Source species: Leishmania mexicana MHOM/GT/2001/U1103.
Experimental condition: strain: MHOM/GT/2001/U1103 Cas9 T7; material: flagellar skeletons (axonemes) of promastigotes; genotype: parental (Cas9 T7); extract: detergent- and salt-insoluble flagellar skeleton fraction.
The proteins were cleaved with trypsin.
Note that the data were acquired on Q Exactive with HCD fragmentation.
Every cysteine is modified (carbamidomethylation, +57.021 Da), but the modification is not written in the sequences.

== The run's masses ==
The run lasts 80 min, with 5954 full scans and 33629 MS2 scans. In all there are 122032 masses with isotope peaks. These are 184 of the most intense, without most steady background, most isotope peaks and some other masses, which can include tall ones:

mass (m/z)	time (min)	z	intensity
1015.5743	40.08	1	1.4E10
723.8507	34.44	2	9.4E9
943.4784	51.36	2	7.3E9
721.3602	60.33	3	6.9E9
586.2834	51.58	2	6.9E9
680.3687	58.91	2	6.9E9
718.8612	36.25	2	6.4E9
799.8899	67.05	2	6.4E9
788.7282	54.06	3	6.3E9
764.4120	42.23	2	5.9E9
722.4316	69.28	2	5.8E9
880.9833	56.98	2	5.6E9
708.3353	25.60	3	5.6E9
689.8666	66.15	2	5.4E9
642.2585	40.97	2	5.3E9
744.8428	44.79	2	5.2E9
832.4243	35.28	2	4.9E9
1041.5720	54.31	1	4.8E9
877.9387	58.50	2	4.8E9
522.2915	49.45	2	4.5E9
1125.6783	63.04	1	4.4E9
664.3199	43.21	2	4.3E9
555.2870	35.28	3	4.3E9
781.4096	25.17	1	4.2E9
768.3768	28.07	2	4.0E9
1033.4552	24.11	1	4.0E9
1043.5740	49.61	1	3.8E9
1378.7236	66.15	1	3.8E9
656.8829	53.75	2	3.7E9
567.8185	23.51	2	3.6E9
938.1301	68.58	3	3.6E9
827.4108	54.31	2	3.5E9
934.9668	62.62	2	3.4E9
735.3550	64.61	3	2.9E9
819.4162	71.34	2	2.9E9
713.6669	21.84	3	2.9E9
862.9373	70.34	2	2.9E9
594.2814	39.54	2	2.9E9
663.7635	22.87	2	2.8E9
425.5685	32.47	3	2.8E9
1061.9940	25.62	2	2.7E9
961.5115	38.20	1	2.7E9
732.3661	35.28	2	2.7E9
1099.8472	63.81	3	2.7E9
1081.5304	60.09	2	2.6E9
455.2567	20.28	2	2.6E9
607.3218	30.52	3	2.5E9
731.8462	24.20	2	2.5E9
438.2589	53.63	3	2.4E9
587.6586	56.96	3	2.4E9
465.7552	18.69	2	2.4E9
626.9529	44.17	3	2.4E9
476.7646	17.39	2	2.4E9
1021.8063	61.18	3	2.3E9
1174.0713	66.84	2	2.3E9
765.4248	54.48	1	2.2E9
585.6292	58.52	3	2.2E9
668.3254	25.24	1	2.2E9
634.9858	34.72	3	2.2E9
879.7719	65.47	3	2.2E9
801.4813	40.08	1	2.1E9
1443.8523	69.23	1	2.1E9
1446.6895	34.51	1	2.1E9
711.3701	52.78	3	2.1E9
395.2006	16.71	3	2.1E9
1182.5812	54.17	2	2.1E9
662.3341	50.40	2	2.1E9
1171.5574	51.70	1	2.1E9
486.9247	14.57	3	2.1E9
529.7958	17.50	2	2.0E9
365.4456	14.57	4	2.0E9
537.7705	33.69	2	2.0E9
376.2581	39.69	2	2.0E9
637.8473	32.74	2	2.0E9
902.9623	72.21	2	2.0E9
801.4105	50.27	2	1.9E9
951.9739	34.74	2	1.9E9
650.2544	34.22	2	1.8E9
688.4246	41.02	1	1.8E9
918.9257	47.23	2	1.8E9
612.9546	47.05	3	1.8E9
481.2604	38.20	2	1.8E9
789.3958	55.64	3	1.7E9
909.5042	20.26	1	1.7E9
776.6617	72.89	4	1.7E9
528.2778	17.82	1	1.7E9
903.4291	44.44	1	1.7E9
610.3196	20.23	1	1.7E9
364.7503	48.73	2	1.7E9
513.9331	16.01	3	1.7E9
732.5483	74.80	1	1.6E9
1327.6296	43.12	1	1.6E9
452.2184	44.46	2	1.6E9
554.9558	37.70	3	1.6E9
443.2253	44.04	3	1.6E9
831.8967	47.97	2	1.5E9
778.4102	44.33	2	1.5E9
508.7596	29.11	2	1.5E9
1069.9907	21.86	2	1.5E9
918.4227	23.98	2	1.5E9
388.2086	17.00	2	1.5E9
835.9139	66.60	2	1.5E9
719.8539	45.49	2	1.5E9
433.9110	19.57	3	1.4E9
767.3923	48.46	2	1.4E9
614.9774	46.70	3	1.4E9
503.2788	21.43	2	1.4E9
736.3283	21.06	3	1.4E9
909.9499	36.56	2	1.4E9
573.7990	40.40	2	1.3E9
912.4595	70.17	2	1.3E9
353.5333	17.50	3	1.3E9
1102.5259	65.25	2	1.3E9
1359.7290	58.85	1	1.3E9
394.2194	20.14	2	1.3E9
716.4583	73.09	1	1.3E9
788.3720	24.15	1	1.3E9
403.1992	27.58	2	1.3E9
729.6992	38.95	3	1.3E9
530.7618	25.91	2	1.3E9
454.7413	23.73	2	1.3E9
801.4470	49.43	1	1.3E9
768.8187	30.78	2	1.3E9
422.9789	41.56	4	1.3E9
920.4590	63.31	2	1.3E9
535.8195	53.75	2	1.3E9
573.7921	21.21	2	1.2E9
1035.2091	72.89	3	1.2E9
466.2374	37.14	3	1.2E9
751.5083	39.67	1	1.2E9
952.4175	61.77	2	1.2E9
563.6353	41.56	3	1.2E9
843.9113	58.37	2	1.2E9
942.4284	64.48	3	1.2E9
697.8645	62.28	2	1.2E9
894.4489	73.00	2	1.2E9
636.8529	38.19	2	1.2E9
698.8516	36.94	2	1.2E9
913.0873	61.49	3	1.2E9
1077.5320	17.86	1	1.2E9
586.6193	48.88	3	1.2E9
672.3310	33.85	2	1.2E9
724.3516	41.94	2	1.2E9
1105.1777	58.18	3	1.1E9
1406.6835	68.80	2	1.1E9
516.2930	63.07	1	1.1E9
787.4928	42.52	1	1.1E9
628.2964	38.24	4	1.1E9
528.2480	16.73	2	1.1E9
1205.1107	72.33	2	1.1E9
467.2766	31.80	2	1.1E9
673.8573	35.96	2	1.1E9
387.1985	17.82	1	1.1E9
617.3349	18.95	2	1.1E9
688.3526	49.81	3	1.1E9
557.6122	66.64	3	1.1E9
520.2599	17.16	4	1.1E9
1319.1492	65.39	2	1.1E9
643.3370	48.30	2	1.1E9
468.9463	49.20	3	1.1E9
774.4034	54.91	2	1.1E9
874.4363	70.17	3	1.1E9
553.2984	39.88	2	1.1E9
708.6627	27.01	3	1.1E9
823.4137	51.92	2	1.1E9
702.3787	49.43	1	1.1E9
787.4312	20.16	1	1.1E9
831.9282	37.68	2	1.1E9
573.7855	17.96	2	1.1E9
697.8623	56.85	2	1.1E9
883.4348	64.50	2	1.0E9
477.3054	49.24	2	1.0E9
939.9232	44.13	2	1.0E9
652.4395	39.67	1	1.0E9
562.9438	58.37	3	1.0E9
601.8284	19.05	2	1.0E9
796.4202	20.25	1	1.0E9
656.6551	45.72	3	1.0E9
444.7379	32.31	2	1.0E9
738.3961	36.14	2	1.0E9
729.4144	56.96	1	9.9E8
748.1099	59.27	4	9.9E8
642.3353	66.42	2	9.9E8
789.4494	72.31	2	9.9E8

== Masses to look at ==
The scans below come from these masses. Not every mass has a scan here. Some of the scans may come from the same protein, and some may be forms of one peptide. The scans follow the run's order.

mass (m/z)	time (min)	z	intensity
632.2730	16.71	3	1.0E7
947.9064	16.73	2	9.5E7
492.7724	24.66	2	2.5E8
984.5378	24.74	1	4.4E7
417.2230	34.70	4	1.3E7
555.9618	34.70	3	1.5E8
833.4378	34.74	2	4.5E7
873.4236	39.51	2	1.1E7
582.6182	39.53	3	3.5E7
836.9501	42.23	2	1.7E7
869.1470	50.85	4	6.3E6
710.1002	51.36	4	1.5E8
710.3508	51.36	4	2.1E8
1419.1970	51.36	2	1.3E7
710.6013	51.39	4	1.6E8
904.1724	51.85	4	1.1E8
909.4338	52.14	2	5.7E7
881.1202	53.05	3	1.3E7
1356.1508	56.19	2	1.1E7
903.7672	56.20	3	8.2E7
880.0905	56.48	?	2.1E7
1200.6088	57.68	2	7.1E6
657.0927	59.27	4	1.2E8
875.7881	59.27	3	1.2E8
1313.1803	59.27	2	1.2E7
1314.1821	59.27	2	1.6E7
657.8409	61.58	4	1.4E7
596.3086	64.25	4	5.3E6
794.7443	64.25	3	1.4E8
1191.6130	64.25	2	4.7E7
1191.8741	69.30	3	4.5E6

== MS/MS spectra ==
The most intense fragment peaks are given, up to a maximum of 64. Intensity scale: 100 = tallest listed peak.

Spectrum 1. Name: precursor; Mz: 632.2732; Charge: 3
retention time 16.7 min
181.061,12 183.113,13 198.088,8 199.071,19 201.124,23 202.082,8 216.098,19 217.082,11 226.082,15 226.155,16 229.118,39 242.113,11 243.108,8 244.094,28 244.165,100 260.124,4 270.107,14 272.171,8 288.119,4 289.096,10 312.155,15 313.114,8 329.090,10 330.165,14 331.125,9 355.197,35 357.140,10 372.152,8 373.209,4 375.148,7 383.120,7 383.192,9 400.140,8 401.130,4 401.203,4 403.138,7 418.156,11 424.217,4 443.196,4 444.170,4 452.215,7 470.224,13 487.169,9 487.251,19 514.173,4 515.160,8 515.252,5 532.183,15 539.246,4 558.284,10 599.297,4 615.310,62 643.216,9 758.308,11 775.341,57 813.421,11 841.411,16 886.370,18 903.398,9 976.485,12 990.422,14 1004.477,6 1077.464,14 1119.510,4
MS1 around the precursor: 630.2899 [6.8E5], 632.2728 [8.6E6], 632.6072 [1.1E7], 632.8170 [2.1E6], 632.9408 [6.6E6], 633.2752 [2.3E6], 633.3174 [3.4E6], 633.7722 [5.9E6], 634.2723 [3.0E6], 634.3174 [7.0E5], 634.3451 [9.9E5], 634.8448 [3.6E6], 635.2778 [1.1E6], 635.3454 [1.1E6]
Match: IDTASSNESSQCGANEPK
Assignment confidence: 0.99
Fragment annotation: y2 (244.165), y6 (615.310), y7 (775.341), b2 (229.118), y3-H2O (355.197), NE internal (244.094), a2 (201.124), DT-H2O internal (199.071), y4 (487.251), SQ internal (216.098), y8-NH3 (886.370), y2-H2O (226.155), b3-H2O (312.155), NE-H2O internal (226.082), b3 (330.165), y9 (990.422), DTA-H2O internal (270.107), y10 (1077.464), b5-H2O (470.224), DT internal (217.082), y7-NH3 (758.308), SSNE internal (418.156), TAS-H2O internal (242.113), QC internal (289.096), y5 (558.284), y8 (903.398), SNE internal (331.125), b4-H2O (383.192), SN internal (202.082), SQ-H2O internal (198.088), GANE internal (372.152), SNE-H2O internal (313.114), GAN internal (243.108), CGAN internal (403.138), DTAS internal (375.148), y3 (373.209), b4 (401.203), TAS internal (260.124), DTA internal (288.119), y8-H2O++ (443.196)

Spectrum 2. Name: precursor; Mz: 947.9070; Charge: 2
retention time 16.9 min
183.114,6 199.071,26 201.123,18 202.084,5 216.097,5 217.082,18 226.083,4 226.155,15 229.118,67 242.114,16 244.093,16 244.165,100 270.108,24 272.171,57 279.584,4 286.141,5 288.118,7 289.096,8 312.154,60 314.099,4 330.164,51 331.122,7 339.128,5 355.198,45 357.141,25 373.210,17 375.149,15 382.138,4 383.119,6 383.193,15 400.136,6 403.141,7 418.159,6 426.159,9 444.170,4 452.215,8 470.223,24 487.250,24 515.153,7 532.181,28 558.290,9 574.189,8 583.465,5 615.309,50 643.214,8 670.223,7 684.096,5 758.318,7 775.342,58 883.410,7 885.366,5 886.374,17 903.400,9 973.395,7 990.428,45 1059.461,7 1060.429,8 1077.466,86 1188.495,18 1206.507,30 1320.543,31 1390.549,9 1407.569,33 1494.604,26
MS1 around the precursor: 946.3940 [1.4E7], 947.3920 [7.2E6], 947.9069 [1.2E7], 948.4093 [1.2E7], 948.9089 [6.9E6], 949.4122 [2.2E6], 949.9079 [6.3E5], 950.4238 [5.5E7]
The same neutral mass as scan 1, in a different charge state and at about the same time. Recurring here: scan 1's y3, y4, y5, y6, y7, y8, y9 and y10.
Match: IDTASSNESSQCGANEPK
Assignment confidence: 0.99
Fragment annotation: y2 (244.165), y10 (1077.466), b2 (229.118), b3-H2O (312.154), y7 (775.342), b3 (330.164), y6 (615.309), y9 (990.428), y3-H2O (355.198), y13 (1407.569), y12 (1320.543), y11 (1206.507), DT-H2O internal (199.071), y14 (1494.604), y4 (487.250), DTA-H2O internal (270.108), b5-H2O (470.223), DT internal (217.082), y11-H2O (1188.495), a2 (201.123), y8-NH3 (886.374), y3 (373.210), NE internal (244.093), y2-H2O (226.155), b4-H2O (383.193), DTAS internal (375.149), b14-H2O (1390.549), y8 (903.400), y5 (558.290), QC internal (289.096), y10-NH3 (1060.429), y7-NH3 (758.318), CGAN internal (403.141), DTA internal (288.118), y9-NH3 (973.395), SNE internal (331.122), y10-H2O (1059.461), SSNE internal (418.159), SQ internal (216.097), SN internal (202.084), NE-H2O internal (226.083)

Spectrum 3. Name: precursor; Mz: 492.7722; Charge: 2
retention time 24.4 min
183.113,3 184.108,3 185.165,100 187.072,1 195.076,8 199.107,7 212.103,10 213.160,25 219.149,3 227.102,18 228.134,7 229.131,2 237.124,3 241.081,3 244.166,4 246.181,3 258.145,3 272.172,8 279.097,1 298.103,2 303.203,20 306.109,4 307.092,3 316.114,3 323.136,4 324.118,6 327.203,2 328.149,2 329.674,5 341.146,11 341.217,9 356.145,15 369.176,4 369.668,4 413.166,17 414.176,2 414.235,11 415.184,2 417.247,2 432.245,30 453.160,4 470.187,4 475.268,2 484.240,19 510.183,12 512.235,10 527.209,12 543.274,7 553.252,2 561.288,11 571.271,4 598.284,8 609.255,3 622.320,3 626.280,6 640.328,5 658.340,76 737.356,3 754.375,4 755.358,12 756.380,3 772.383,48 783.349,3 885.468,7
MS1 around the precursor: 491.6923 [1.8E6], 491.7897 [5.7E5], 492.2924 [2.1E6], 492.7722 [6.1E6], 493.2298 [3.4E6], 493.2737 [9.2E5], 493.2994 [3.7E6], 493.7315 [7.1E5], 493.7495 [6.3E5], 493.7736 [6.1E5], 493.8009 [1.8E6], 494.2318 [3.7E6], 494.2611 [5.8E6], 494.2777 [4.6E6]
Match: VINPEEGVK
Assignment confidence: 0.99
Fragment annotation: a2 (185.165), y6 (658.340), y7 (772.383), y4 (432.245), b2 (213.160), y3 (303.203), PE internal (227.102), PEEG internal (413.166), PEE internal (356.145), y7-NH3 (755.358), y5 (561.288), y4-H2O (414.235), NPE internal (341.146), PEEGV internal (512.235), NP internal (212.103), y8 (885.468), y5-H2O (543.274), PE-CO internal (199.107), IN internal (228.134), y6-H2O (640.328), y6++ (329.674), NPE-H2O internal (323.136), y7-H2O (754.375), NPEE internal (470.187), y2 (246.181), NP-CO internal (184.108), EEG internal (316.114), b3 (327.203), EEG-H2O internal (298.103), EEGV internal (415.184), EG internal (187.072)

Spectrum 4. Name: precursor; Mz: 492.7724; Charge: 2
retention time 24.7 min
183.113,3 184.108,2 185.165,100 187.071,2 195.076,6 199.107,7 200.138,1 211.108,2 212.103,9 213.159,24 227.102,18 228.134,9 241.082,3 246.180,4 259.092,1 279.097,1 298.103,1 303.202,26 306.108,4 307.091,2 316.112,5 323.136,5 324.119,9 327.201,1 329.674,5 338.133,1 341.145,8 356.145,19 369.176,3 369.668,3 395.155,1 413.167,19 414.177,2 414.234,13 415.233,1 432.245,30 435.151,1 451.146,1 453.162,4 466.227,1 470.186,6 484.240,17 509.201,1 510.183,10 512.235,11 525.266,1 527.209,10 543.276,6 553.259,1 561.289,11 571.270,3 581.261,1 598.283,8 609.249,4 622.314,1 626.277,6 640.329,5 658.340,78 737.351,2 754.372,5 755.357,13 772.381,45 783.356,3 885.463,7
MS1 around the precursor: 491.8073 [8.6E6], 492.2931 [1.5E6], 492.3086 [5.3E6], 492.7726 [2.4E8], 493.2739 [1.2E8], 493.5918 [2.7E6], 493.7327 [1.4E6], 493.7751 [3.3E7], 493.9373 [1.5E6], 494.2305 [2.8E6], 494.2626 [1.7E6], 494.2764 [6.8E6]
The same precursor as scan 3 and at about the same time. The peaks in common include scan 3's y2, y3, y4, y5, y6, y6++, y7 and y8.
Match: VINPEEGVK
Assignment confidence: 0.99
Fragment annotation: a2 (185.165), y6 (658.340), y7 (772.381), y4 (432.245), y3 (303.202), b2 (213.159), PEE internal (356.145), PEEG internal (413.167), PE internal (227.102), y7-NH3 (755.357), y4-H2O (414.234), PEEGV internal (512.235), y5 (561.289), NP internal (212.103), IN internal (228.134), NPE internal (341.145), PE-CO internal (199.107), y8 (885.463), y5-H2O (543.276), NPEE internal (470.186), y6++ (329.674), y6-H2O (640.329), NPE-H2O internal (323.136), y7-H2O (754.372), EEG internal (316.112), y2 (246.180), EE-H2O internal (241.082), EG internal (187.071), NP-CO internal (184.108), EEG-H2O internal (298.103), b3 (327.201), IN-CO internal (200.138), PEE-H2O internal (338.133), EE internal (259.092)

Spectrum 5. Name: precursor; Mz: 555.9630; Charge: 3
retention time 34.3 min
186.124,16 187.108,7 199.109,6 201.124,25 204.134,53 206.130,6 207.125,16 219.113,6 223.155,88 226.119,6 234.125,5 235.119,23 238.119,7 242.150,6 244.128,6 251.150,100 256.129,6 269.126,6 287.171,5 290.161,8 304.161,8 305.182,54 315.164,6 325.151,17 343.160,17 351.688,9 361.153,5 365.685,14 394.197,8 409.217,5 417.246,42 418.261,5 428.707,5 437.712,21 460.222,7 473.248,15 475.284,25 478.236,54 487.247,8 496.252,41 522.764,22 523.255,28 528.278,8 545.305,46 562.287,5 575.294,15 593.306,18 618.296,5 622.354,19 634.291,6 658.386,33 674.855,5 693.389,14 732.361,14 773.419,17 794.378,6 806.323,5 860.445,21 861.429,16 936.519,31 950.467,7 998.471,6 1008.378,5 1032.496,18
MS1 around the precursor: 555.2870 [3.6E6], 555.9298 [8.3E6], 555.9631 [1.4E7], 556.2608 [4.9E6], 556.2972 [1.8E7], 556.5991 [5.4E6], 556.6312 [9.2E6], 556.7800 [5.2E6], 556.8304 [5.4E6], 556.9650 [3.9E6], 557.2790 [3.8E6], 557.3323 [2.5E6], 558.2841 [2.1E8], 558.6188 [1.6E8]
Match: HLSASPHGSVAFGLTGK
Assignment confidence: 0.99
Fragment annotation: b2 (251.150), a2 (223.155), b5-H2O (478.236), y3 (305.182), y2 (204.134), b5 (496.252), y10 (936.519), y4-NH3++ (201.124), y5 (475.284), PH internal (235.119), b11++ (522.764), b9++ (437.712), y6 (622.354), b6 (593.306), SASP internal (343.160), y2-H2O (186.124), PH-CO internal (207.125), b6-H2O (575.294), y7 (693.389), b7++ (365.685), b10++ (487.247), y11-H2O++ (528.278), b8++ (394.197), y2-NH3 (187.108), ASP-H2O internal (238.119), ASP internal (256.129), GSVA internal (315.164), GSV-H2O internal (226.119), AF internal (219.113), GSV internal (244.128), b4 (409.217), y4 (418.261), b9-H2O++ (428.707), y3-H2O (287.171)

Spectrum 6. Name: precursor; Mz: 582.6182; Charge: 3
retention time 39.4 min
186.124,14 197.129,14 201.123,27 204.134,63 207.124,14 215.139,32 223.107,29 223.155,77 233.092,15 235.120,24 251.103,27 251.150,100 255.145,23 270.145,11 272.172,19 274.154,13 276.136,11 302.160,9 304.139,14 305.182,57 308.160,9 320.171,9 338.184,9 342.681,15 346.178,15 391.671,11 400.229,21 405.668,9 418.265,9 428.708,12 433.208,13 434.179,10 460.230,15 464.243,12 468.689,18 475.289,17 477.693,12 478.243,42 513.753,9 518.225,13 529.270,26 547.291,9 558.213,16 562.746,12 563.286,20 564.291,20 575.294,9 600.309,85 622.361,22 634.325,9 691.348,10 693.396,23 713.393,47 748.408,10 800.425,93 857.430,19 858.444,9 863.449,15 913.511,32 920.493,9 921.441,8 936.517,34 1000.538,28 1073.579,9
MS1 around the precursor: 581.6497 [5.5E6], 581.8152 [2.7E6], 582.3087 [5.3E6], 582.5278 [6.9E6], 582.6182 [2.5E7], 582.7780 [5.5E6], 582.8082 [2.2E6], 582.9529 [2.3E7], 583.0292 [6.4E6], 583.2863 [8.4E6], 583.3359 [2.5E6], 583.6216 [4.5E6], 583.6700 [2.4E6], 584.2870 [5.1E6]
Against scan 5, this peptide measures about 79.97 Da heavier. Recurring here: that scan's b2, y2, y3, y4, y5, y6, y7 and y10. Moved by the same mass, divided by the ion's charge: that scan's b7++ to 405.668, b8++ to 434.179, b9++ to 477.693, b11++ to 562.746.
Match: HLSAS(+79.97)PHGSVAFGLTGK
Assignment confidence: 0.85
Alternatives: HLS(+79.97)ASPHGSVAFGLTGK, 0.05
Positional isomers that this scan does not fully resolve.
Fragment annotation, taking the likeliest candidate: b2 (251.150), a2 (223.155), y2 (204.134), y3 (305.182), b5-H3PO4 (478.243), y10 (936.517), LT internal (215.139), y4-NH3++ (201.123), PH internal (235.120), y7 (693.396), y6 (622.361), b9-H2O++ (468.689), y5 (475.289), b5-H2O (558.213), PH-CO internal (207.124), y2-H2O (186.124), LT-H2O internal (197.129), b10-H2O++ (518.225), b9++ (477.693), b9-H3PO4++ (428.708), b11++ (562.746), AFG internal (276.136), b8++ (434.179), b3 (338.184), b6-H3PO4 (575.294), b11-H3PO4++ (513.753), b3-H2O (320.171), y4 (418.265), y11 (1073.579), b7++ (405.668)

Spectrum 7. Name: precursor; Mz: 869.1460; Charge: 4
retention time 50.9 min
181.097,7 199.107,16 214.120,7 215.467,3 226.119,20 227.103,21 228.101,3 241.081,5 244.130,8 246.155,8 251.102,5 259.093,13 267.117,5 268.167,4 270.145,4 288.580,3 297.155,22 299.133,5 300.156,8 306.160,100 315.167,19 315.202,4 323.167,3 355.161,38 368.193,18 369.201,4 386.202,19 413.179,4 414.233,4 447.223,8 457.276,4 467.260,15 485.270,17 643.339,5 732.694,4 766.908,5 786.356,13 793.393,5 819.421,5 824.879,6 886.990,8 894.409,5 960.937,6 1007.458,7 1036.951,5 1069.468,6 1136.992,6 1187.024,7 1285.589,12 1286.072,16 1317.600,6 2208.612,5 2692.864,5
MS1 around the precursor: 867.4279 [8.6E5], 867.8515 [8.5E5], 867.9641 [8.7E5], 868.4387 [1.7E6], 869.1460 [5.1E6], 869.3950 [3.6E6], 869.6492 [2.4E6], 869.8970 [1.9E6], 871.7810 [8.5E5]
Match: AAATAVPEQPTYNSSAAMWM(+15.99)TTNQDRELDMR as its M+1 isotope
Assignment confidence: 0.30
Alternatives: AAATAVPEQPTYNSSAAM(+15.99)WMTTNQDRELDMR as its M+1 isotope, 0.30
Positional isomers that this scan does not fully resolve.
Fragment annotation, taking the likeliest candidate: y2 (306.160), PEQ internal (355.161), b4-H2O (297.155), PE internal (227.103), QP internal (226.119), b4 (315.167), b5 (386.202), b5-H2O (368.193), b6 (485.270), PT internal (199.107), b6-H2O (467.260), AAT internal (244.130), b3 (214.120), PT-H2O internal (181.097), y19++ (1136.992), y6 (819.421), AVP internal (268.167), a6 (457.276)

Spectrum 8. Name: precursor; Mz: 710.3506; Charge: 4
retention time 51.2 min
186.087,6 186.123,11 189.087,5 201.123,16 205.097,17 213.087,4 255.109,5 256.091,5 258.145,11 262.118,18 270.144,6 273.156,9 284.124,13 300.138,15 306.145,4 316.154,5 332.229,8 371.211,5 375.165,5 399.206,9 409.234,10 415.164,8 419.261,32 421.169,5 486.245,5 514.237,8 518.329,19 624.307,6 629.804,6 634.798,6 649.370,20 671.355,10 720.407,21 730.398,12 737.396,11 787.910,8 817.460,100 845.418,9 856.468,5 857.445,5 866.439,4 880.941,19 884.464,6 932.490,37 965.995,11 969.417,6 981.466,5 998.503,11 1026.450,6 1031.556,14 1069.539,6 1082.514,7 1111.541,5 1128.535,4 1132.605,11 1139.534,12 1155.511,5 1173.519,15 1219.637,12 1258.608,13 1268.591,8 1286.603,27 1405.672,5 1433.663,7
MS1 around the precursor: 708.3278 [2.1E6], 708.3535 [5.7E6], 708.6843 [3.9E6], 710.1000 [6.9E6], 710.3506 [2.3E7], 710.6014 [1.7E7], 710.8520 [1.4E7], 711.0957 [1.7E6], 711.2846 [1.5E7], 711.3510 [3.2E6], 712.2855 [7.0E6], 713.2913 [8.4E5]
Match: FGTDEPREPSGLFNASTVDPAMVSGKK as its M+1 isotope
Assignment confidence: 0.95
Fragment annotation: y8 (817.460), y9 (932.490), y4 (419.261), b12 (1286.603), y7 (720.407), y6 (649.370), y5 (518.329), FN internal (262.118), b2 (205.097), TV internal (201.123), b11 (1173.519), PAM internal (300.138), y10 (1031.556), a12 (1258.608), DPA internal (284.124), y12 (1219.637), SGL internal (258.145), GK internal (186.123), y11 (1132.605), y8++ (409.234), y8+++ (273.156), PAMV internal (399.206), b12-H2O (1268.591), y3 (332.229), DPAM internal (415.164), b13 (1433.663), NA internal (186.087), b12-H2O++ (634.798), PREPSG internal (624.307), a13 (1405.672), b11-H2O (1155.511), b4 (421.169), ST internal (189.087), DP internal (213.087), b3 (306.145)

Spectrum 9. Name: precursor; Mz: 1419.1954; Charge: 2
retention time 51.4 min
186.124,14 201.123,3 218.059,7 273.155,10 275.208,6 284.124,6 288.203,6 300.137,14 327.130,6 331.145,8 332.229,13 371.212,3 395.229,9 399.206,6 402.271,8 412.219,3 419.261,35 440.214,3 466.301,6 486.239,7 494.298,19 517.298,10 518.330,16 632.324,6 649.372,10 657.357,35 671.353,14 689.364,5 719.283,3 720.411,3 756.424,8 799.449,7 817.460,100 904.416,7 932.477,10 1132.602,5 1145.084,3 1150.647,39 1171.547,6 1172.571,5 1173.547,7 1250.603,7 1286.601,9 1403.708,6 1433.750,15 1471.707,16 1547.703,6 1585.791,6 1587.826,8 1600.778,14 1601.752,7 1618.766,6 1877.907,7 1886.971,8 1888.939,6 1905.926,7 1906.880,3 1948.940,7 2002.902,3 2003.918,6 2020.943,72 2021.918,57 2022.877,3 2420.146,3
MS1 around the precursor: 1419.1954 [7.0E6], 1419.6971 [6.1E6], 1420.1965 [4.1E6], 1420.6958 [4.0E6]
Match: FGTDEPREPSGLFNASTVDPAMVSGKK
Assignment confidence: 0.90
Fragment annotation: y8 (817.460), b19 (2020.943), y4 (419.261), y5 (518.330), PAM internal (300.137), GK internal (186.124), y3 (332.229), SGK internal (273.155), y9 (932.477), y6 (649.372), b12 (1286.601), a18 (1877.907), PAMVS internal (486.239), b18 (1905.926), y8-H2O (799.449), b14 (1547.703), PAMV internal (399.206), b19-NH3 (2003.918), DPA internal (284.124), b15 (1618.766), y2 (275.208), y19-NH3 (1888.939), y11 (1132.602), y7 (720.411), b19-H2O (2002.902), TV internal (201.123)

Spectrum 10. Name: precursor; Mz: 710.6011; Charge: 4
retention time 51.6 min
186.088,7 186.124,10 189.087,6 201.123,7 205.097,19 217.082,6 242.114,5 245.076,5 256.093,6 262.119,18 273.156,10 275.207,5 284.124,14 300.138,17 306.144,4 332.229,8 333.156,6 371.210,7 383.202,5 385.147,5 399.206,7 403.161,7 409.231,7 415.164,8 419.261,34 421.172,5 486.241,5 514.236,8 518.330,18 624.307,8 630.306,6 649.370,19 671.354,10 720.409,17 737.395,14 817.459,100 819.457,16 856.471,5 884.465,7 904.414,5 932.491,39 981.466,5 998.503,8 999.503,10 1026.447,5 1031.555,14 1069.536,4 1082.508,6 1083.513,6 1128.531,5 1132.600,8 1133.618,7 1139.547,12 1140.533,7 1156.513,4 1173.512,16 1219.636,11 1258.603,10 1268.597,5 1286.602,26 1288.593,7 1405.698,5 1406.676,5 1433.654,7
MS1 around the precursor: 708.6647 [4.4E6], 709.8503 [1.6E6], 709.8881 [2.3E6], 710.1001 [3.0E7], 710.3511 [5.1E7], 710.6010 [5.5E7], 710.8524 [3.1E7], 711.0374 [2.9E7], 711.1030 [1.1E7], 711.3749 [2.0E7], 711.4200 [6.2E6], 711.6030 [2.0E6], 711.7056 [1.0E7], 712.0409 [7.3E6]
Match: FGTDEPREPSGLFNASTVDPAMVSGKK as its M+2 isotope
Assignment confidence: 0.70
Alternatives: FGTDEPREPSGLFN(+0.98)ASTVDPAMVSGKK as its M+1 isotope, 0.25
Either deamidation, or the instrument picked a heavier isotope.
Fragment annotation, taking the likeliest candidate: y8 (817.459), y9 (932.491), y4 (419.261), b12 (1286.602), y6 (649.370), b2 (205.097), FN internal (262.119), y5 (518.330), y7 (720.409), PAM internal (300.138), b11 (1173.512), DPA internal (284.124), y10 (1031.555), y12 (1219.636), a12 (1258.603), y8+++ (273.156), GK internal (186.124), y3 (332.229), y11 (1132.600), DPAM internal (415.164), PREPSG internal (624.307), y8++ (409.231), b4-H2O (403.161), PAMV internal (399.206), NA internal (186.088), TV internal (201.123), FNA internal (333.156), ST internal (189.087), TD internal (217.082), b4 (421.172), PSG internal (242.114), PAMVS internal (486.241), b12-H2O (1268.597), y2 (275.207), DE internal (245.076), EPR internal (383.202), b3 (306.144)

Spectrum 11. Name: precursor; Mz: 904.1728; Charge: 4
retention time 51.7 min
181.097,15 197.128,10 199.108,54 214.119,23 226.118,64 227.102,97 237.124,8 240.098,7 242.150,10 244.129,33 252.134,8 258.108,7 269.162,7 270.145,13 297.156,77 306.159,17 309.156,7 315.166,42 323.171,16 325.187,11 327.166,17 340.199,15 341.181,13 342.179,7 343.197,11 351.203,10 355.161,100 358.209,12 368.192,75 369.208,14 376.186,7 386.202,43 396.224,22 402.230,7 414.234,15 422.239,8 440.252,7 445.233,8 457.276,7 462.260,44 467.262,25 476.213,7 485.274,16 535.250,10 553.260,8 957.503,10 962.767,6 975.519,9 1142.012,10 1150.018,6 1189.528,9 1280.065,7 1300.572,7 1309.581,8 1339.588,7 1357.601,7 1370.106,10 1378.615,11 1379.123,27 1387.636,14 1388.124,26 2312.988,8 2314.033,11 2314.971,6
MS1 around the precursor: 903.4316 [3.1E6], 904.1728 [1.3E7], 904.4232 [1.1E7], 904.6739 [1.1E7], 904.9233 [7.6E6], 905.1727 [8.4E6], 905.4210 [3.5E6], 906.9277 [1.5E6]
Match: AAATAVPEQPTYNSSAAMWMTTNQDRELDMRR as its M+1 isotope
Assignment confidence: 0.55
Alternatives: AAATAVPEQPTYN(+0.98)SSAAMWMTTNQDRELDMRR, 0.30
Either deamidation, or the instrument picked a heavier isotope.
Fragment annotation, taking the likeliest candidate: PEQ internal (355.161), b4-H2O (297.156), b5-H2O (368.192), AAT-H2O internal (226.118), y3 (462.260), b5 (386.202), b4 (315.166), AAT internal (244.129), y23-NH3++ (1379.123), b6-H2O (467.262), b3 (214.119), QPT internal (327.166), b6 (485.274), y23++ (1387.636), a5 (358.209), y23-H2O++ (1378.615), ATAV internal (343.197), y7-H2O (957.503), y7 (975.519), y3-NH3 (445.233), PEQPT internal (553.260), y21-NH3++ (1280.065), a6 (457.276), PTYN internal (476.213), QPT-H2O internal (309.156), y19++ (1150.018)

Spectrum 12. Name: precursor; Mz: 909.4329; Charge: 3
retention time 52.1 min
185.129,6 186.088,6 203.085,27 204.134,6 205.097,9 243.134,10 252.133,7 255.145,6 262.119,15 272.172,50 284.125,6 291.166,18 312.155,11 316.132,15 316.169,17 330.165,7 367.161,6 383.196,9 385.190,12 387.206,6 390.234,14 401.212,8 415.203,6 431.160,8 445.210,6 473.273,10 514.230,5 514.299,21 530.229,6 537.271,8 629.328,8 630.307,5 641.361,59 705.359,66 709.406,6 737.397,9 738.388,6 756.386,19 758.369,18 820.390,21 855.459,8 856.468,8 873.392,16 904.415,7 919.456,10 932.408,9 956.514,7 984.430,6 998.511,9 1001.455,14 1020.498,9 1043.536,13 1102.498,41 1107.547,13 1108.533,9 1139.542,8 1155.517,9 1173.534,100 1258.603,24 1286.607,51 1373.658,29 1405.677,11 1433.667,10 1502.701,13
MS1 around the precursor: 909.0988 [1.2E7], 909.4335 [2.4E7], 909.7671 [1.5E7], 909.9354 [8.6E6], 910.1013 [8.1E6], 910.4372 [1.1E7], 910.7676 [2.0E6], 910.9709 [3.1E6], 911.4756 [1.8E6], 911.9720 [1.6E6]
Match: FGTDEPREPSGLFNASTVDPAM(+15.99)VSGK as its M+1 isotope
Assignment confidence: 0.95
Fragment annotation: b11 (1173.534), y7 (705.359), y7-CH4SO (641.361), b12 (1286.607), a12 (1258.603), y8 (820.390), y8-CH4SO (756.386), y3 (291.166), PAM(+15.99) internal (316.132), y4 (390.234), y11 (1107.547), y11-CH4SO (1043.536), a13 (1405.677), VDP internal (312.155), y9 (919.456), b13 (1433.667), y5-CH4SO (473.273), b2 (205.097), b8 (932.408), b11-H2O (1155.517), y10 (1020.498), y9-CH4SO iso1 (856.468), y5 (537.271), DPAM(+15.99) internal (431.160), y9-CH4SO (855.459), a8 (904.415), y2 (204.134), DPA internal (284.125), PAM(+15.99)V internal (415.203)

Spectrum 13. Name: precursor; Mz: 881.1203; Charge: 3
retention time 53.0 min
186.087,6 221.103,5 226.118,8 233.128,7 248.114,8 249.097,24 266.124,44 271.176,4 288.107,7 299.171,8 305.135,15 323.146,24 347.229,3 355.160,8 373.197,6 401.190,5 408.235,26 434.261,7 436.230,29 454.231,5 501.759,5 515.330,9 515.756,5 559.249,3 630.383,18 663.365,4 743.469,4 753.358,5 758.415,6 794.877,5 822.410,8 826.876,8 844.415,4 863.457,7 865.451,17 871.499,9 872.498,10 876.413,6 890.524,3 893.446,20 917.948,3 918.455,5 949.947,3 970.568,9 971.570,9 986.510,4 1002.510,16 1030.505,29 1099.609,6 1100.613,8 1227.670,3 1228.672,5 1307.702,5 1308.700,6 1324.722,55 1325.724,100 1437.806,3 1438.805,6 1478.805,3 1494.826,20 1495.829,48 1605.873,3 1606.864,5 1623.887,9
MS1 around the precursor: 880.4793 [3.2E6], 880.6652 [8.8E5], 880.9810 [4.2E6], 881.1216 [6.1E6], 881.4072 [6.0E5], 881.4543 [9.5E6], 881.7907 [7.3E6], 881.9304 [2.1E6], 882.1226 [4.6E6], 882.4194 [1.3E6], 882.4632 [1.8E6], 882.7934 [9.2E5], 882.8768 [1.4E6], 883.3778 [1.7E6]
Match: SRLTSYNAHPYGTGM(+15.99)VFLPVSSLK
Assignment confidence: 0.90
Fragment annotation: b9 (1030.505), b8 (893.446), y6 (630.383), a8 (865.451), a9 (1002.510), b7 (822.410), b15++ (826.876), y4 (434.261), b16++ (876.413), b14++ (753.358), b9++ (515.756), y7 (743.469), y3 (347.229), b17++ (949.947)
Looks chimeric with: HQGLPQEVLNENLLR [z=2] - b2 (266.124), b3 (323.146), b4 (436.230), y4 (515.330), y6 (758.415), y7 (871.499), y8 (970.568), y9 (1099.609), y10 (1227.670), y11 (1324.722), y12 (1437.806), y13 (1494.826)

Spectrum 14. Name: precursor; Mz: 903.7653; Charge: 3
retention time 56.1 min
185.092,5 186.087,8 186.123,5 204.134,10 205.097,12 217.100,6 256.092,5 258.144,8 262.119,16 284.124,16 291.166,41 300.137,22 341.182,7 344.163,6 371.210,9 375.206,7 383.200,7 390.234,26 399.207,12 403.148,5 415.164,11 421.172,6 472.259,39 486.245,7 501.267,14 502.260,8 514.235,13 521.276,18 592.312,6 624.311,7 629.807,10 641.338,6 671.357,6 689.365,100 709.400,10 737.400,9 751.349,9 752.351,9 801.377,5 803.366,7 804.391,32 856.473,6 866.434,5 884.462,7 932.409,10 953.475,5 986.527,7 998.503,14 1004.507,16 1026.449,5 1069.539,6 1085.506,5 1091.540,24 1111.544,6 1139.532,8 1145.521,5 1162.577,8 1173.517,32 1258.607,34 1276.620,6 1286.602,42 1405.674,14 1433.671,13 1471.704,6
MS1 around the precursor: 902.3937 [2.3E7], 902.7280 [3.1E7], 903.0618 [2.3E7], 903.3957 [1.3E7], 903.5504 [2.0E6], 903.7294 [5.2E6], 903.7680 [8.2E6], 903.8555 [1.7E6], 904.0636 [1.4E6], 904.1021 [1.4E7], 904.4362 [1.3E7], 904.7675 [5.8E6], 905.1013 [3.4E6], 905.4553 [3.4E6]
Compared with scan 9, this peptide measures about 128.10 Da lighter. Recurring here: that scan's b12. Shifted by that mass: that scan's y4 to 291.166 (y3 here), y5 to 390.234 (y4 here), y6 to 521.276 (y5 here), y7 to 592.312 (y6 here), y8 to 689.365 (y7 here).
Match: FGTDEPREPSGLFNASTVDPAMVSGK
Assignment confidence: 0.99
Fragment annotation: y7 (689.365), b12 (1286.602), y3 (291.166), y13-H2O (1258.607), b11 (1173.517), y8 (804.391), y4 (390.234), y11 (1091.540), PAM internal (300.137), y5 (521.276), DPA internal (284.124), y10 (1004.507), FN internal (262.119), y14-H2O (1405.674), b13 (1433.671), b2 (205.097), PAMV internal (399.207), DPAM internal (415.164), y2 (204.134), b8 (932.409), y13-H2O++ (629.807), NA internal (186.087), SGL internal (258.144), y12 (1162.577), LFN internal (375.206), PREPSG internal (624.311), b7 (803.366), y7-H2O (671.357), y6 (592.312), b4 (421.172), y13 (1276.620), GTDE internal (403.148), y2-H2O (186.123), a11 (1145.521), PS internal (185.092)

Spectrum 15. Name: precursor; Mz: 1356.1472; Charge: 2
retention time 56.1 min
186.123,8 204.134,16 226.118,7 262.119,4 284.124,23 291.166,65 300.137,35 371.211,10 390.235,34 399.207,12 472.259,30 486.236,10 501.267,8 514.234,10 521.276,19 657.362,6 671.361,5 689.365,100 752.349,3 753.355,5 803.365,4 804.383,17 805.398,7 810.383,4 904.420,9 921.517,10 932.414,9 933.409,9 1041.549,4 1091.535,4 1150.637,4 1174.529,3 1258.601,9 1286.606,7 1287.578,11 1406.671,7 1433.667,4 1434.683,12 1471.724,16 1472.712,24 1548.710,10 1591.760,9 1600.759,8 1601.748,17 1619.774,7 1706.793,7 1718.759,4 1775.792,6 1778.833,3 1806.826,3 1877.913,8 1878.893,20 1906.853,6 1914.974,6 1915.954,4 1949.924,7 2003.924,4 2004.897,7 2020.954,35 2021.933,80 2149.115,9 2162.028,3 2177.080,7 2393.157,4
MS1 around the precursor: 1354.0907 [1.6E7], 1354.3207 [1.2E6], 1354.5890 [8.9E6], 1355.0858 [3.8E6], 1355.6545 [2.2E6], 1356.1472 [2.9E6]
Match: FGTDEPREPSGLFN(+0.98)ASTVDPAMVSGK as its M+1 isotope
Assignment confidence: 0.80
Alternatives: FGTDEPREPSGLFNASTVDPAMVSGK as its M+2 isotope, 0.05
Either deamidation, or the instrument picked a heavier isotope.
Fragment annotation, taking the likeliest candidate: y7 (689.365), b19 (2021.933), y3 (291.166), PAM internal (300.137), y4 (390.235), DPA internal (284.124), a18 (1878.893), y5 (521.276), y8 (804.383), b15-H2O (1601.748), y2 (204.134), PAMV internal (399.207), b13 iso1 (1434.683), b14 (1548.710), PAMVS internal (486.236), b8 iso1 (933.409), b8 (932.414), a12 (1258.601), b17++ (904.420), y2-H2O (186.123), b12 (1286.606), b19-NH3 (2004.897), b16 (1706.793), y14-H2O (1406.671), b18 (1906.853), y7-H2O (671.361), b13 (1433.667), b19-H2O (2003.924), y11 (1091.535), b7 (803.365), b15++ (810.383), y18 (1778.833)

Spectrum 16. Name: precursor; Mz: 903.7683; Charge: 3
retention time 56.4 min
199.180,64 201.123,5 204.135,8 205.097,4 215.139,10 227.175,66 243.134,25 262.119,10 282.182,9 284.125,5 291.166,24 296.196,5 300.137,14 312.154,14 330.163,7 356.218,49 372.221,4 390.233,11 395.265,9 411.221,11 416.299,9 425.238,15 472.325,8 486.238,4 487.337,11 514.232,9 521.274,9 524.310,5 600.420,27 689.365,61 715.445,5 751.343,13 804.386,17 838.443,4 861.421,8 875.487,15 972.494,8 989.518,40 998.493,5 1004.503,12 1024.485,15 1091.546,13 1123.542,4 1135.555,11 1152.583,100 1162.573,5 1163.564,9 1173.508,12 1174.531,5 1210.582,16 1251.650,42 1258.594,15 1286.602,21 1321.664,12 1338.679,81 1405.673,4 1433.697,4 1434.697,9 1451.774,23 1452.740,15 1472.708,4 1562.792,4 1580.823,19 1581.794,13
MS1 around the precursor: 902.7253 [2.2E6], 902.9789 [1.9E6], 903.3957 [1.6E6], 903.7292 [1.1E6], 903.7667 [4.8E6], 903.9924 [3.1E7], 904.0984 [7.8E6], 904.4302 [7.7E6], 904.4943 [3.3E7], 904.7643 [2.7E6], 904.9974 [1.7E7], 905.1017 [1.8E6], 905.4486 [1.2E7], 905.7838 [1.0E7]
The same precursor as scan 14 and at about the same time. Recurring here: that scan's y3, y4, y5, y7, y8, y10, y11 and y12.
Match: FGTDEPREPSGLFNASTVDPAMVSGK
Assignment confidence: 0.99
Fragment annotation: y7 (689.365), y3 (291.166), b12 (1286.602), y8 (804.386), y13-H2O (1258.594), VDP internal (312.154), PAM internal (300.137), y11 (1091.546), y10 (1004.503), b11 (1173.508), y4 (390.233), y5 (521.274), y2 (204.135), y12 (1162.573), DPA internal (284.125), b2 (205.097), y4-H2O (372.221), y14-H2O (1405.673), b13 (1433.697), PAMVS internal (486.238)

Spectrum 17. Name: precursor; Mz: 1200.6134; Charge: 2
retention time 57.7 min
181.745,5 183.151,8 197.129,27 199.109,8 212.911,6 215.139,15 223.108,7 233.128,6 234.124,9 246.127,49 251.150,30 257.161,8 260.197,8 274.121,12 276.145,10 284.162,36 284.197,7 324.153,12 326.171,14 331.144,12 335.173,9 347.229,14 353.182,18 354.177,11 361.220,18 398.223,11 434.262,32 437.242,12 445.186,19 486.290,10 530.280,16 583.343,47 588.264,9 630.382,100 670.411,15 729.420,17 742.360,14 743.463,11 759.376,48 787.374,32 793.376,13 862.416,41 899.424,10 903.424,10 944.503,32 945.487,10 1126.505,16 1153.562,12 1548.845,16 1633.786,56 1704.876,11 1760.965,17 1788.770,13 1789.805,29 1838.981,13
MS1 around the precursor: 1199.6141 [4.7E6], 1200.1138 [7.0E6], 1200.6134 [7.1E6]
Match: LTSYNAHPYGTGM(+15.99)VFLPVSSLK as its M+2 isotope
Assignment confidence: 0.90
Fragment annotation: y6 (630.382), a7 (759.376), b3-H2O (284.162), b7 (787.374), y4 (434.262), b2-H2O (197.129), b2 (215.139), y3 (347.229), y7 (743.463), y2 (260.197)

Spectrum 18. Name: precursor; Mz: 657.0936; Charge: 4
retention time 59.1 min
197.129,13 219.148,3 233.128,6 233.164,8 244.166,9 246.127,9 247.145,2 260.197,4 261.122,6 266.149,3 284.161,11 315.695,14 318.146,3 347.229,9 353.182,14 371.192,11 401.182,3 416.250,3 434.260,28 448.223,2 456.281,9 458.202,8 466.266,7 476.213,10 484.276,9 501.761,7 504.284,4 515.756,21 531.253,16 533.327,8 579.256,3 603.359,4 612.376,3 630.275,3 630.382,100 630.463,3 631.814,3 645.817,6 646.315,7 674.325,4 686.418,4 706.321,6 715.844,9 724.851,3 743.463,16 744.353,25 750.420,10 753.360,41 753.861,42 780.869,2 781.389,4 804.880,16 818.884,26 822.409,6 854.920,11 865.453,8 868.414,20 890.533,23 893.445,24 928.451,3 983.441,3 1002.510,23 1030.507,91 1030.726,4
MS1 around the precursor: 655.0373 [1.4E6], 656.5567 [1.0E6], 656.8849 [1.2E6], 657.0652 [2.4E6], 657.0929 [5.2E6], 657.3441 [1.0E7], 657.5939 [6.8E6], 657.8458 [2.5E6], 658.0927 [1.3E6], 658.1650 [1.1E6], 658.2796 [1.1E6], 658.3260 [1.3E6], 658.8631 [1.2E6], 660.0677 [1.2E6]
Against scan 13, this peptide measures about 15.99 Da lighter. Shared peaks include scan 13's b8, b9, b9++, b14++, y3, y4, y6 and y7. Shifted by that mass, divided by the ion's charge: that scan's b15++ to 818.884, b16++ to 868.414.
Match: SRLTSYNAHPYGTGMVFLPVSSLK
Assignment confidence: 0.99
Fragment annotation: y6 (630.382), b9 (1030.507), b14++ iso1 (753.861), b14++ (753.360), y4 (434.260), b15++ (818.884), b14-H2O++ (744.353), b8 (893.445), a9 (1002.510), y8 (890.533), b9++ (515.756), b16++ (868.414), y7 (743.463), y6++ (315.695), PV internal (197.129), PVSS internal (371.192), PVS internal (284.161), PYGTG internal (476.213), y3 (347.229), PVSSL internal (484.276), b13-H2O++ (715.844), y5 (533.327), a8 (865.453), b11++ iso1 (646.315), b11++ (645.817), PY-CO internal (233.128), b7 (822.409), PY internal (261.122), y2 (260.197), b12++ (674.325), PVS-H2O internal (266.149), PYG internal (318.146), VF-CO internal (219.148), y4-H2O (416.250), b13++ (724.851), y6-H2O (612.376), VF internal (247.145)

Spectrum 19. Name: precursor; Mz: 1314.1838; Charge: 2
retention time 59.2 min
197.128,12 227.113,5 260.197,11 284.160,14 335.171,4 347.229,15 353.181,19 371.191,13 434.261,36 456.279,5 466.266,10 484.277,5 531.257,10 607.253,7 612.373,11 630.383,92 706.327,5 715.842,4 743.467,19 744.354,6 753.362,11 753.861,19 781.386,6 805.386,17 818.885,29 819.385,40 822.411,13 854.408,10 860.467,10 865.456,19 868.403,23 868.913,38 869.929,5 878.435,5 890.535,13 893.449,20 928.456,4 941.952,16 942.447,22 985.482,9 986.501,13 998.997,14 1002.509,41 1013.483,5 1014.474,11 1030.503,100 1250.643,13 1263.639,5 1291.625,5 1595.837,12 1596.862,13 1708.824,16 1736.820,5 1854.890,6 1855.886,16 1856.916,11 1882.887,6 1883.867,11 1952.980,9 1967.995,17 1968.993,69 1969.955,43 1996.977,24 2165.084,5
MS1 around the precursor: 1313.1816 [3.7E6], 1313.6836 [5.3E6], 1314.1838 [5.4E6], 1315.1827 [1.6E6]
Match: SRLTSYNAHPYGTGMVFLPVSSLK as its M+2 isotope
Assignment confidence: 0.90
Fragment annotation: b9 (1030.503), y6 (630.383), a9 (1002.509), b15++ iso1 (819.385), y4 (434.261), b15++ (818.885), b17++ iso1 (942.447), b8 (893.449), y7 (743.467), b14++ iso1 (753.861), a8 (865.456), b7-NH3 (805.386), a17 iso1 (1855.886), b17++ (941.952), y3 (347.229), PVS internal (284.160), b7 (822.411), PVSS internal (371.191), y8 (890.535), PV internal (197.128), y15 (1595.837), y6-H2O (612.373), y2 (260.197), b14++ (753.362), PYGTGM internal (607.253), b17 (1882.887), a17 (1854.890), b14-H2O++ (744.354), b9-NH3 (1013.483), PVSSL internal (484.277), b2-NH3 (227.113), b13-H2O++ (715.842)

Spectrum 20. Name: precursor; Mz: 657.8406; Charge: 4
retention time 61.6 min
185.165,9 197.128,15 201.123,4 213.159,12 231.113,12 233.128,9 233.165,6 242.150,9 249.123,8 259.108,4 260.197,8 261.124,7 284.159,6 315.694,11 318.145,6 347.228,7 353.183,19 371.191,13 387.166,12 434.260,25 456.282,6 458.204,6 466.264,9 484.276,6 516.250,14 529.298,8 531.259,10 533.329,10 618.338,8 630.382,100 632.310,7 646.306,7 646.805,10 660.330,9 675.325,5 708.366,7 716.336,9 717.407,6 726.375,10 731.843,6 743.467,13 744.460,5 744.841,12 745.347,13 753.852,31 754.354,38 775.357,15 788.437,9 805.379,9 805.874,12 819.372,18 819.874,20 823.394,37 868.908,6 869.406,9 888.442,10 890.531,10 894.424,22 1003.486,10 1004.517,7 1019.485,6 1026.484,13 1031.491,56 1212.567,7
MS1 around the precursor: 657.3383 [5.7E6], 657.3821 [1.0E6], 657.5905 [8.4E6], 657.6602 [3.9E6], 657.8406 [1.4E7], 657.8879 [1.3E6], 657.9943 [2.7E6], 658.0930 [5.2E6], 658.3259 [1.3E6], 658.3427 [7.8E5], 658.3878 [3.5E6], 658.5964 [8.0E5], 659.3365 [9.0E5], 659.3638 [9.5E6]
Match: SRLTSYN(+0.98)AHPYGTGMVFLPVSSLK as its M+2 isotope
Assignment confidence: 0.90
Fragment annotation: y6 (630.382), b9 (1031.491), b14++ iso1 (754.354), b7 (823.394), b14++ (753.852), y4 (434.260), b8 (894.424), b15++ iso1 (819.874), b15++ (819.372), PV internal (197.128), b9++ (516.250), y7 (743.467), PVSS internal (371.191), b14-H2O++ iso1 (745.347), b14-H2O++ (744.841), y6++ (315.694), b11++ iso1 (646.805), y8 (890.531), y5 (533.329), b7-H2O (805.379), b16++ iso1 (869.406), PY-CO internal (233.128), b13-H2O++ (716.336), y2 (260.197), b11++ (646.306), y3 (347.228), b6 (708.366), PY internal (261.124), PVSSL internal (484.276), b16++ (868.908), PYG internal (318.145), PVS internal (284.159), SL internal (201.123)

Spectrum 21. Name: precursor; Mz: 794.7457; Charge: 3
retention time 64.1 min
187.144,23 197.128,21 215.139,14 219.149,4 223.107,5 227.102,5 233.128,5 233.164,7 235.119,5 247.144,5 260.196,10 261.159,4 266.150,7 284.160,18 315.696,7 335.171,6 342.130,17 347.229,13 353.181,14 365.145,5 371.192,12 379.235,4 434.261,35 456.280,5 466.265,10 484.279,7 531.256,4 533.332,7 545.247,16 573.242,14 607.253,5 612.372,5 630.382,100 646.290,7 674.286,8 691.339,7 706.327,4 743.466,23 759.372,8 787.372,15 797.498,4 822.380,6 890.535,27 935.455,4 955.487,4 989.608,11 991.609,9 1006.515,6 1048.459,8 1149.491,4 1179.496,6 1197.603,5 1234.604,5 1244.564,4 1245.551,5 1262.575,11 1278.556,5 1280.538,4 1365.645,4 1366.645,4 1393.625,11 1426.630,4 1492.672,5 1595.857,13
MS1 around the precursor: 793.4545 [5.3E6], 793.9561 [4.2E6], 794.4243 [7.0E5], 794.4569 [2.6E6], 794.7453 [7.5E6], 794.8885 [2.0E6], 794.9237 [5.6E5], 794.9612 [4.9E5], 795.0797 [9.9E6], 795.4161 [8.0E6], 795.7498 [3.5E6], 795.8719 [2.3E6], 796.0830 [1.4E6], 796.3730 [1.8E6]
Compared with scan 18, this peptide measures about 243.13 Da lighter. The peaks in common include that scan's y2, y3, y4, y5, y6, y6++, y7 and y8. Shifted by that mass: scan 18's b9 to 787.372 (b7 here).
Match: LTSYNAHPYGTGMVFLPVSSLK
Assignment confidence: 0.99
Fragment annotation: y6 (630.382), y4 (434.261), y8 (890.535), y7 (743.466), a2 (187.144), b2-H2O (197.128), b3-H2O (284.160), b7 (787.372), b2 (215.139), y15 (1595.857), y3 (347.229), PVSS internal (371.192), b13 (1393.625), b12 (1262.575), y9 (989.608), y2 (260.196), FL-CO internal (233.164), PVSSL internal (484.279), y5 (533.332), y6++ (315.696), VF internal (247.144), HP internal (235.119), b12-NH3 (1245.551), PYGTGM internal (607.253), SYN internal (365.145), y6-H2O (612.372), VF-CO internal (219.149), FL internal (261.159), b12-H2O (1244.564)

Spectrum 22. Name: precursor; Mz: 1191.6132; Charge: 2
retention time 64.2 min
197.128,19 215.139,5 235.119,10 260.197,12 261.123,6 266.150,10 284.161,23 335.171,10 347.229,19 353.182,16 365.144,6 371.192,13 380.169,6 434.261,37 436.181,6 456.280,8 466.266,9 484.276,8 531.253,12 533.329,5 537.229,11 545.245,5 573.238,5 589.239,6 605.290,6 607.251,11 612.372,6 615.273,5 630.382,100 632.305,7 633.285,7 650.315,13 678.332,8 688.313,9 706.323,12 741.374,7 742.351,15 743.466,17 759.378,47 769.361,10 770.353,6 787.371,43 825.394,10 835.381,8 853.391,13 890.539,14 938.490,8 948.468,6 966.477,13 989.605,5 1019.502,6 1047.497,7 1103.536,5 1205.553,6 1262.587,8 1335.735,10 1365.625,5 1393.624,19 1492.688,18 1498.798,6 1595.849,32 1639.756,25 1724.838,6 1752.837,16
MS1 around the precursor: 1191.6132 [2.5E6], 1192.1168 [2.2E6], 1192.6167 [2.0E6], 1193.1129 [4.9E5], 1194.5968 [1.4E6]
Same neutral mass as scan 21, in a different charge state and at about the same time. Recurring here: that scan's y3, y4, y5, y6, y7, y8, y9 and y15.
Match: LTSYNAHPYGTGMVFLPVSSLK
Assignment confidence: 0.99
Fragment annotation: y6 (630.382), a7 (759.378), b7 (787.371), y4 (434.261), y15 (1595.849), b15 (1639.756), b3-H2O (284.161), y3 (347.229), b2-H2O (197.128), b13 (1393.624), b14 (1492.688), y7 (743.466), b16 (1752.837), y8 (890.539), b6 (650.315), PVSS internal (371.192), b18-NH3++ (966.477), y2 (260.197), PYGTGM internal (607.251), b7-H2O (769.361), y13 (1335.735), HP internal (235.119), b13-H2O++ (688.313), PVSSL internal (484.276), b12 (1262.587), b6-NH3 (633.285), b9 (1047.497), b6-H2O (632.305), y14 (1498.798), y6-H2O (612.372), a16 (1724.838), SYN internal (365.144), b11 (1205.553), SYNA internal (436.181), PY internal (261.123), b7-NH3 (770.353), y5 (533.329), y9 (989.605), a13 (1365.625), b2 (215.139)

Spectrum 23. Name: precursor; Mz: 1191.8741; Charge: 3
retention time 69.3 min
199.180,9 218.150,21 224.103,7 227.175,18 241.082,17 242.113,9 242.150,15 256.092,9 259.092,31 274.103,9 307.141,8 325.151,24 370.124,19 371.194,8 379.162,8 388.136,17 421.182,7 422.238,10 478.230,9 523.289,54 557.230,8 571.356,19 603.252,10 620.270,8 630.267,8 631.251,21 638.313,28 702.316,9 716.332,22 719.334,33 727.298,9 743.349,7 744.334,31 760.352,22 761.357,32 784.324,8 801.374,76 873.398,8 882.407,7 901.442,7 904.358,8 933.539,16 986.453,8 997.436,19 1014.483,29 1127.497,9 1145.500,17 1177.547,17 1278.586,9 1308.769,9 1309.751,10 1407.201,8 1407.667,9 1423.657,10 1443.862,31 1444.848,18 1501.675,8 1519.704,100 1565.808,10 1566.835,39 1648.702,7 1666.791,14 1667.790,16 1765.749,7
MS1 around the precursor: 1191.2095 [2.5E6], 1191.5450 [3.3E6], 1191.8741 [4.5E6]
Match: ASFNNNIGSGESVEEELQFPGSTYNVYDTGFAK as its M+2 isotope
Assignment confidence: 0.70
Alternatives: ASFNNNIGSGESVEEELQ(+0.98)FPGSTYNVYDTGFAK as its M+1 isotope, 0.20
Either deamidation, or the instrument picked a heavier isotope.
Fragment annotation, taking the likeliest candidate: y14 (1519.704), y7 (801.374), y5 (523.289), b7 (761.357), EE internal (259.092), b7-NH3 (744.334), y9 (1014.483), y6 (638.313), y14++ (760.352), b6-NH3 (631.251), y2 (218.150), EEE-H2O internal (370.124), EEE internal (388.136), EE-H2O internal (241.082), y10 (1177.547), y15 iso1 (1667.790), LQ internal (242.150), y15 (1666.791), y4 (422.238), y11 (1278.586), SGE-H2O internal (256.092), TYNV internal (478.230), SGE internal (274.103), PGS internal (242.113), PGSTYN internal (620.270), TYN internal (379.162), y14-H2O (1501.675), ELQ internal (371.194), b6-H2O (630.267), b7-H2O (743.349), PGS-H2O internal (224.103)

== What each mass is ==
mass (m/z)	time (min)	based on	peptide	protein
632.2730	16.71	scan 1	IDTASSNESSQCGANEPK	Uncharacterized protein (E9B2F6)
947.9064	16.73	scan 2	IDTASSNESSQCGANEPK	Uncharacterized protein (E9B2F6)
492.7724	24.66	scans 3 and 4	VINPEEGVK	Uncharacterized protein (E9B2F6)
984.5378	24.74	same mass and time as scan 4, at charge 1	VINPEEGVK	Uncharacterized protein (E9B2F6)
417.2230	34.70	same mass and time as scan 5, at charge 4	HLSASPHGSVAFGLTGK	Uncharacterized protein (E9B2F6)
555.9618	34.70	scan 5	HLSASPHGSVAFGLTGK	Uncharacterized protein (E9B2F6)
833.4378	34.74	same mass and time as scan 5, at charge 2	HLSASPHGSVAFGLTGK	Uncharacterized protein (E9B2F6)
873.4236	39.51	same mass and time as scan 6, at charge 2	HLSAS(+79.97)PHGSVAFGLTGK (site uncertain)	Uncharacterized protein (E9B2F6)
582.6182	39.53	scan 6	HLSAS(+79.97)PHGSVAFGLTGK (site uncertain)	Uncharacterized protein (E9B2F6)
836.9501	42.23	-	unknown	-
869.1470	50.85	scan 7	AAATAVPEQPTYNSSAAMWM(+15.99)TTNQDRELDMR as its M+1 isotope (only a guess)	Uncharacterized protein (E9B2F6), if the peptide is right
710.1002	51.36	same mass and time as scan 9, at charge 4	FGTDEPREPSGLFNASTVDPAMVSGKK	Uncharacterized protein (E9B2F6)
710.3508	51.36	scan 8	FGTDEPREPSGLFNASTVDPAMVSGKK as its M+1 isotope	Uncharacterized protein (E9B2F6)
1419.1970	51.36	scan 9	FGTDEPREPSGLFNASTVDPAMVSGKK	Uncharacterized protein (E9B2F6)
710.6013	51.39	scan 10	FGTDEPREPSGLFNASTVDPAMVSGKK as its M+2 isotope (uncertain)	Uncharacterized protein (E9B2F6)
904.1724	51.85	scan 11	AAATAVPEQPTYNSSAAMWMTTNQDRELDMRR as its M+1 isotope (uncertain)	Uncharacterized protein (E9B2F6)
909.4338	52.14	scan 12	FGTDEPREPSGLFNASTVDPAM(+15.99)VSGK as its M+1 isotope	Uncharacterized protein (E9B2F6)
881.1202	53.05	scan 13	SRLTSYNAHPYGTGM(+15.99)VFLPVSSLK	Uncharacterized protein (E9B2F6)
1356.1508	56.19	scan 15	FGTDEPREPSGLFN(+0.98)ASTVDPAMVSGK as its M+1 isotope (uncertain)	Uncharacterized protein (E9B2F6)
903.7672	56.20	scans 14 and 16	FGTDEPREPSGLFNASTVDPAMVSGK	Uncharacterized protein (E9B2F6)
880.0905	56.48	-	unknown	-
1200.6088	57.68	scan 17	LTSYNAHPYGTGM(+15.99)VFLPVSSLK as its M+2 isotope	Uncharacterized protein (E9B2F6)
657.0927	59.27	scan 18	SRLTSYNAHPYGTGMVFLPVSSLK	Uncharacterized protein (E9B2F6)
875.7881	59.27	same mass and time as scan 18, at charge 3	SRLTSYNAHPYGTGMVFLPVSSLK	Uncharacterized protein (E9B2F6)
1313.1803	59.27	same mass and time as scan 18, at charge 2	SRLTSYNAHPYGTGMVFLPVSSLK	Uncharacterized protein (E9B2F6)
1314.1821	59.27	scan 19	SRLTSYNAHPYGTGMVFLPVSSLK as its M+2 isotope	Uncharacterized protein (E9B2F6)
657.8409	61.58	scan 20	SRLTSYN(+0.98)AHPYGTGMVFLPVSSLK as its M+2 isotope	Uncharacterized protein (E9B2F6)
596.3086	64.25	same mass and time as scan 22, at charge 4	LTSYNAHPYGTGMVFLPVSSLK	Uncharacterized protein (E9B2F6)
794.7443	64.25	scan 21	LTSYNAHPYGTGMVFLPVSSLK	Uncharacterized protein (E9B2F6)
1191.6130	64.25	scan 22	LTSYNAHPYGTGMVFLPVSSLK	Uncharacterized protein (E9B2F6)
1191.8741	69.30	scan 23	ASFNNNIGSGESVEEELQFPGSTYNVYDTGFAK as its M+2 isotope (uncertain)	Uncharacterized protein (E9B2F6)

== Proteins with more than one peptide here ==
- Scans 1, 2, 3, 4, 5, 6, 8, 9, 10, 11, 12, 13, 14, 15, 16, 17, 18, 19, 20, 21, 22 and 23: 9 peptides of Uncharacterized protein (LMXM_31_0350, E9B2F6). These scans cover residues 246-322, 338-370 and 389-438 of its 467 residues. Scan 7 may belong here too.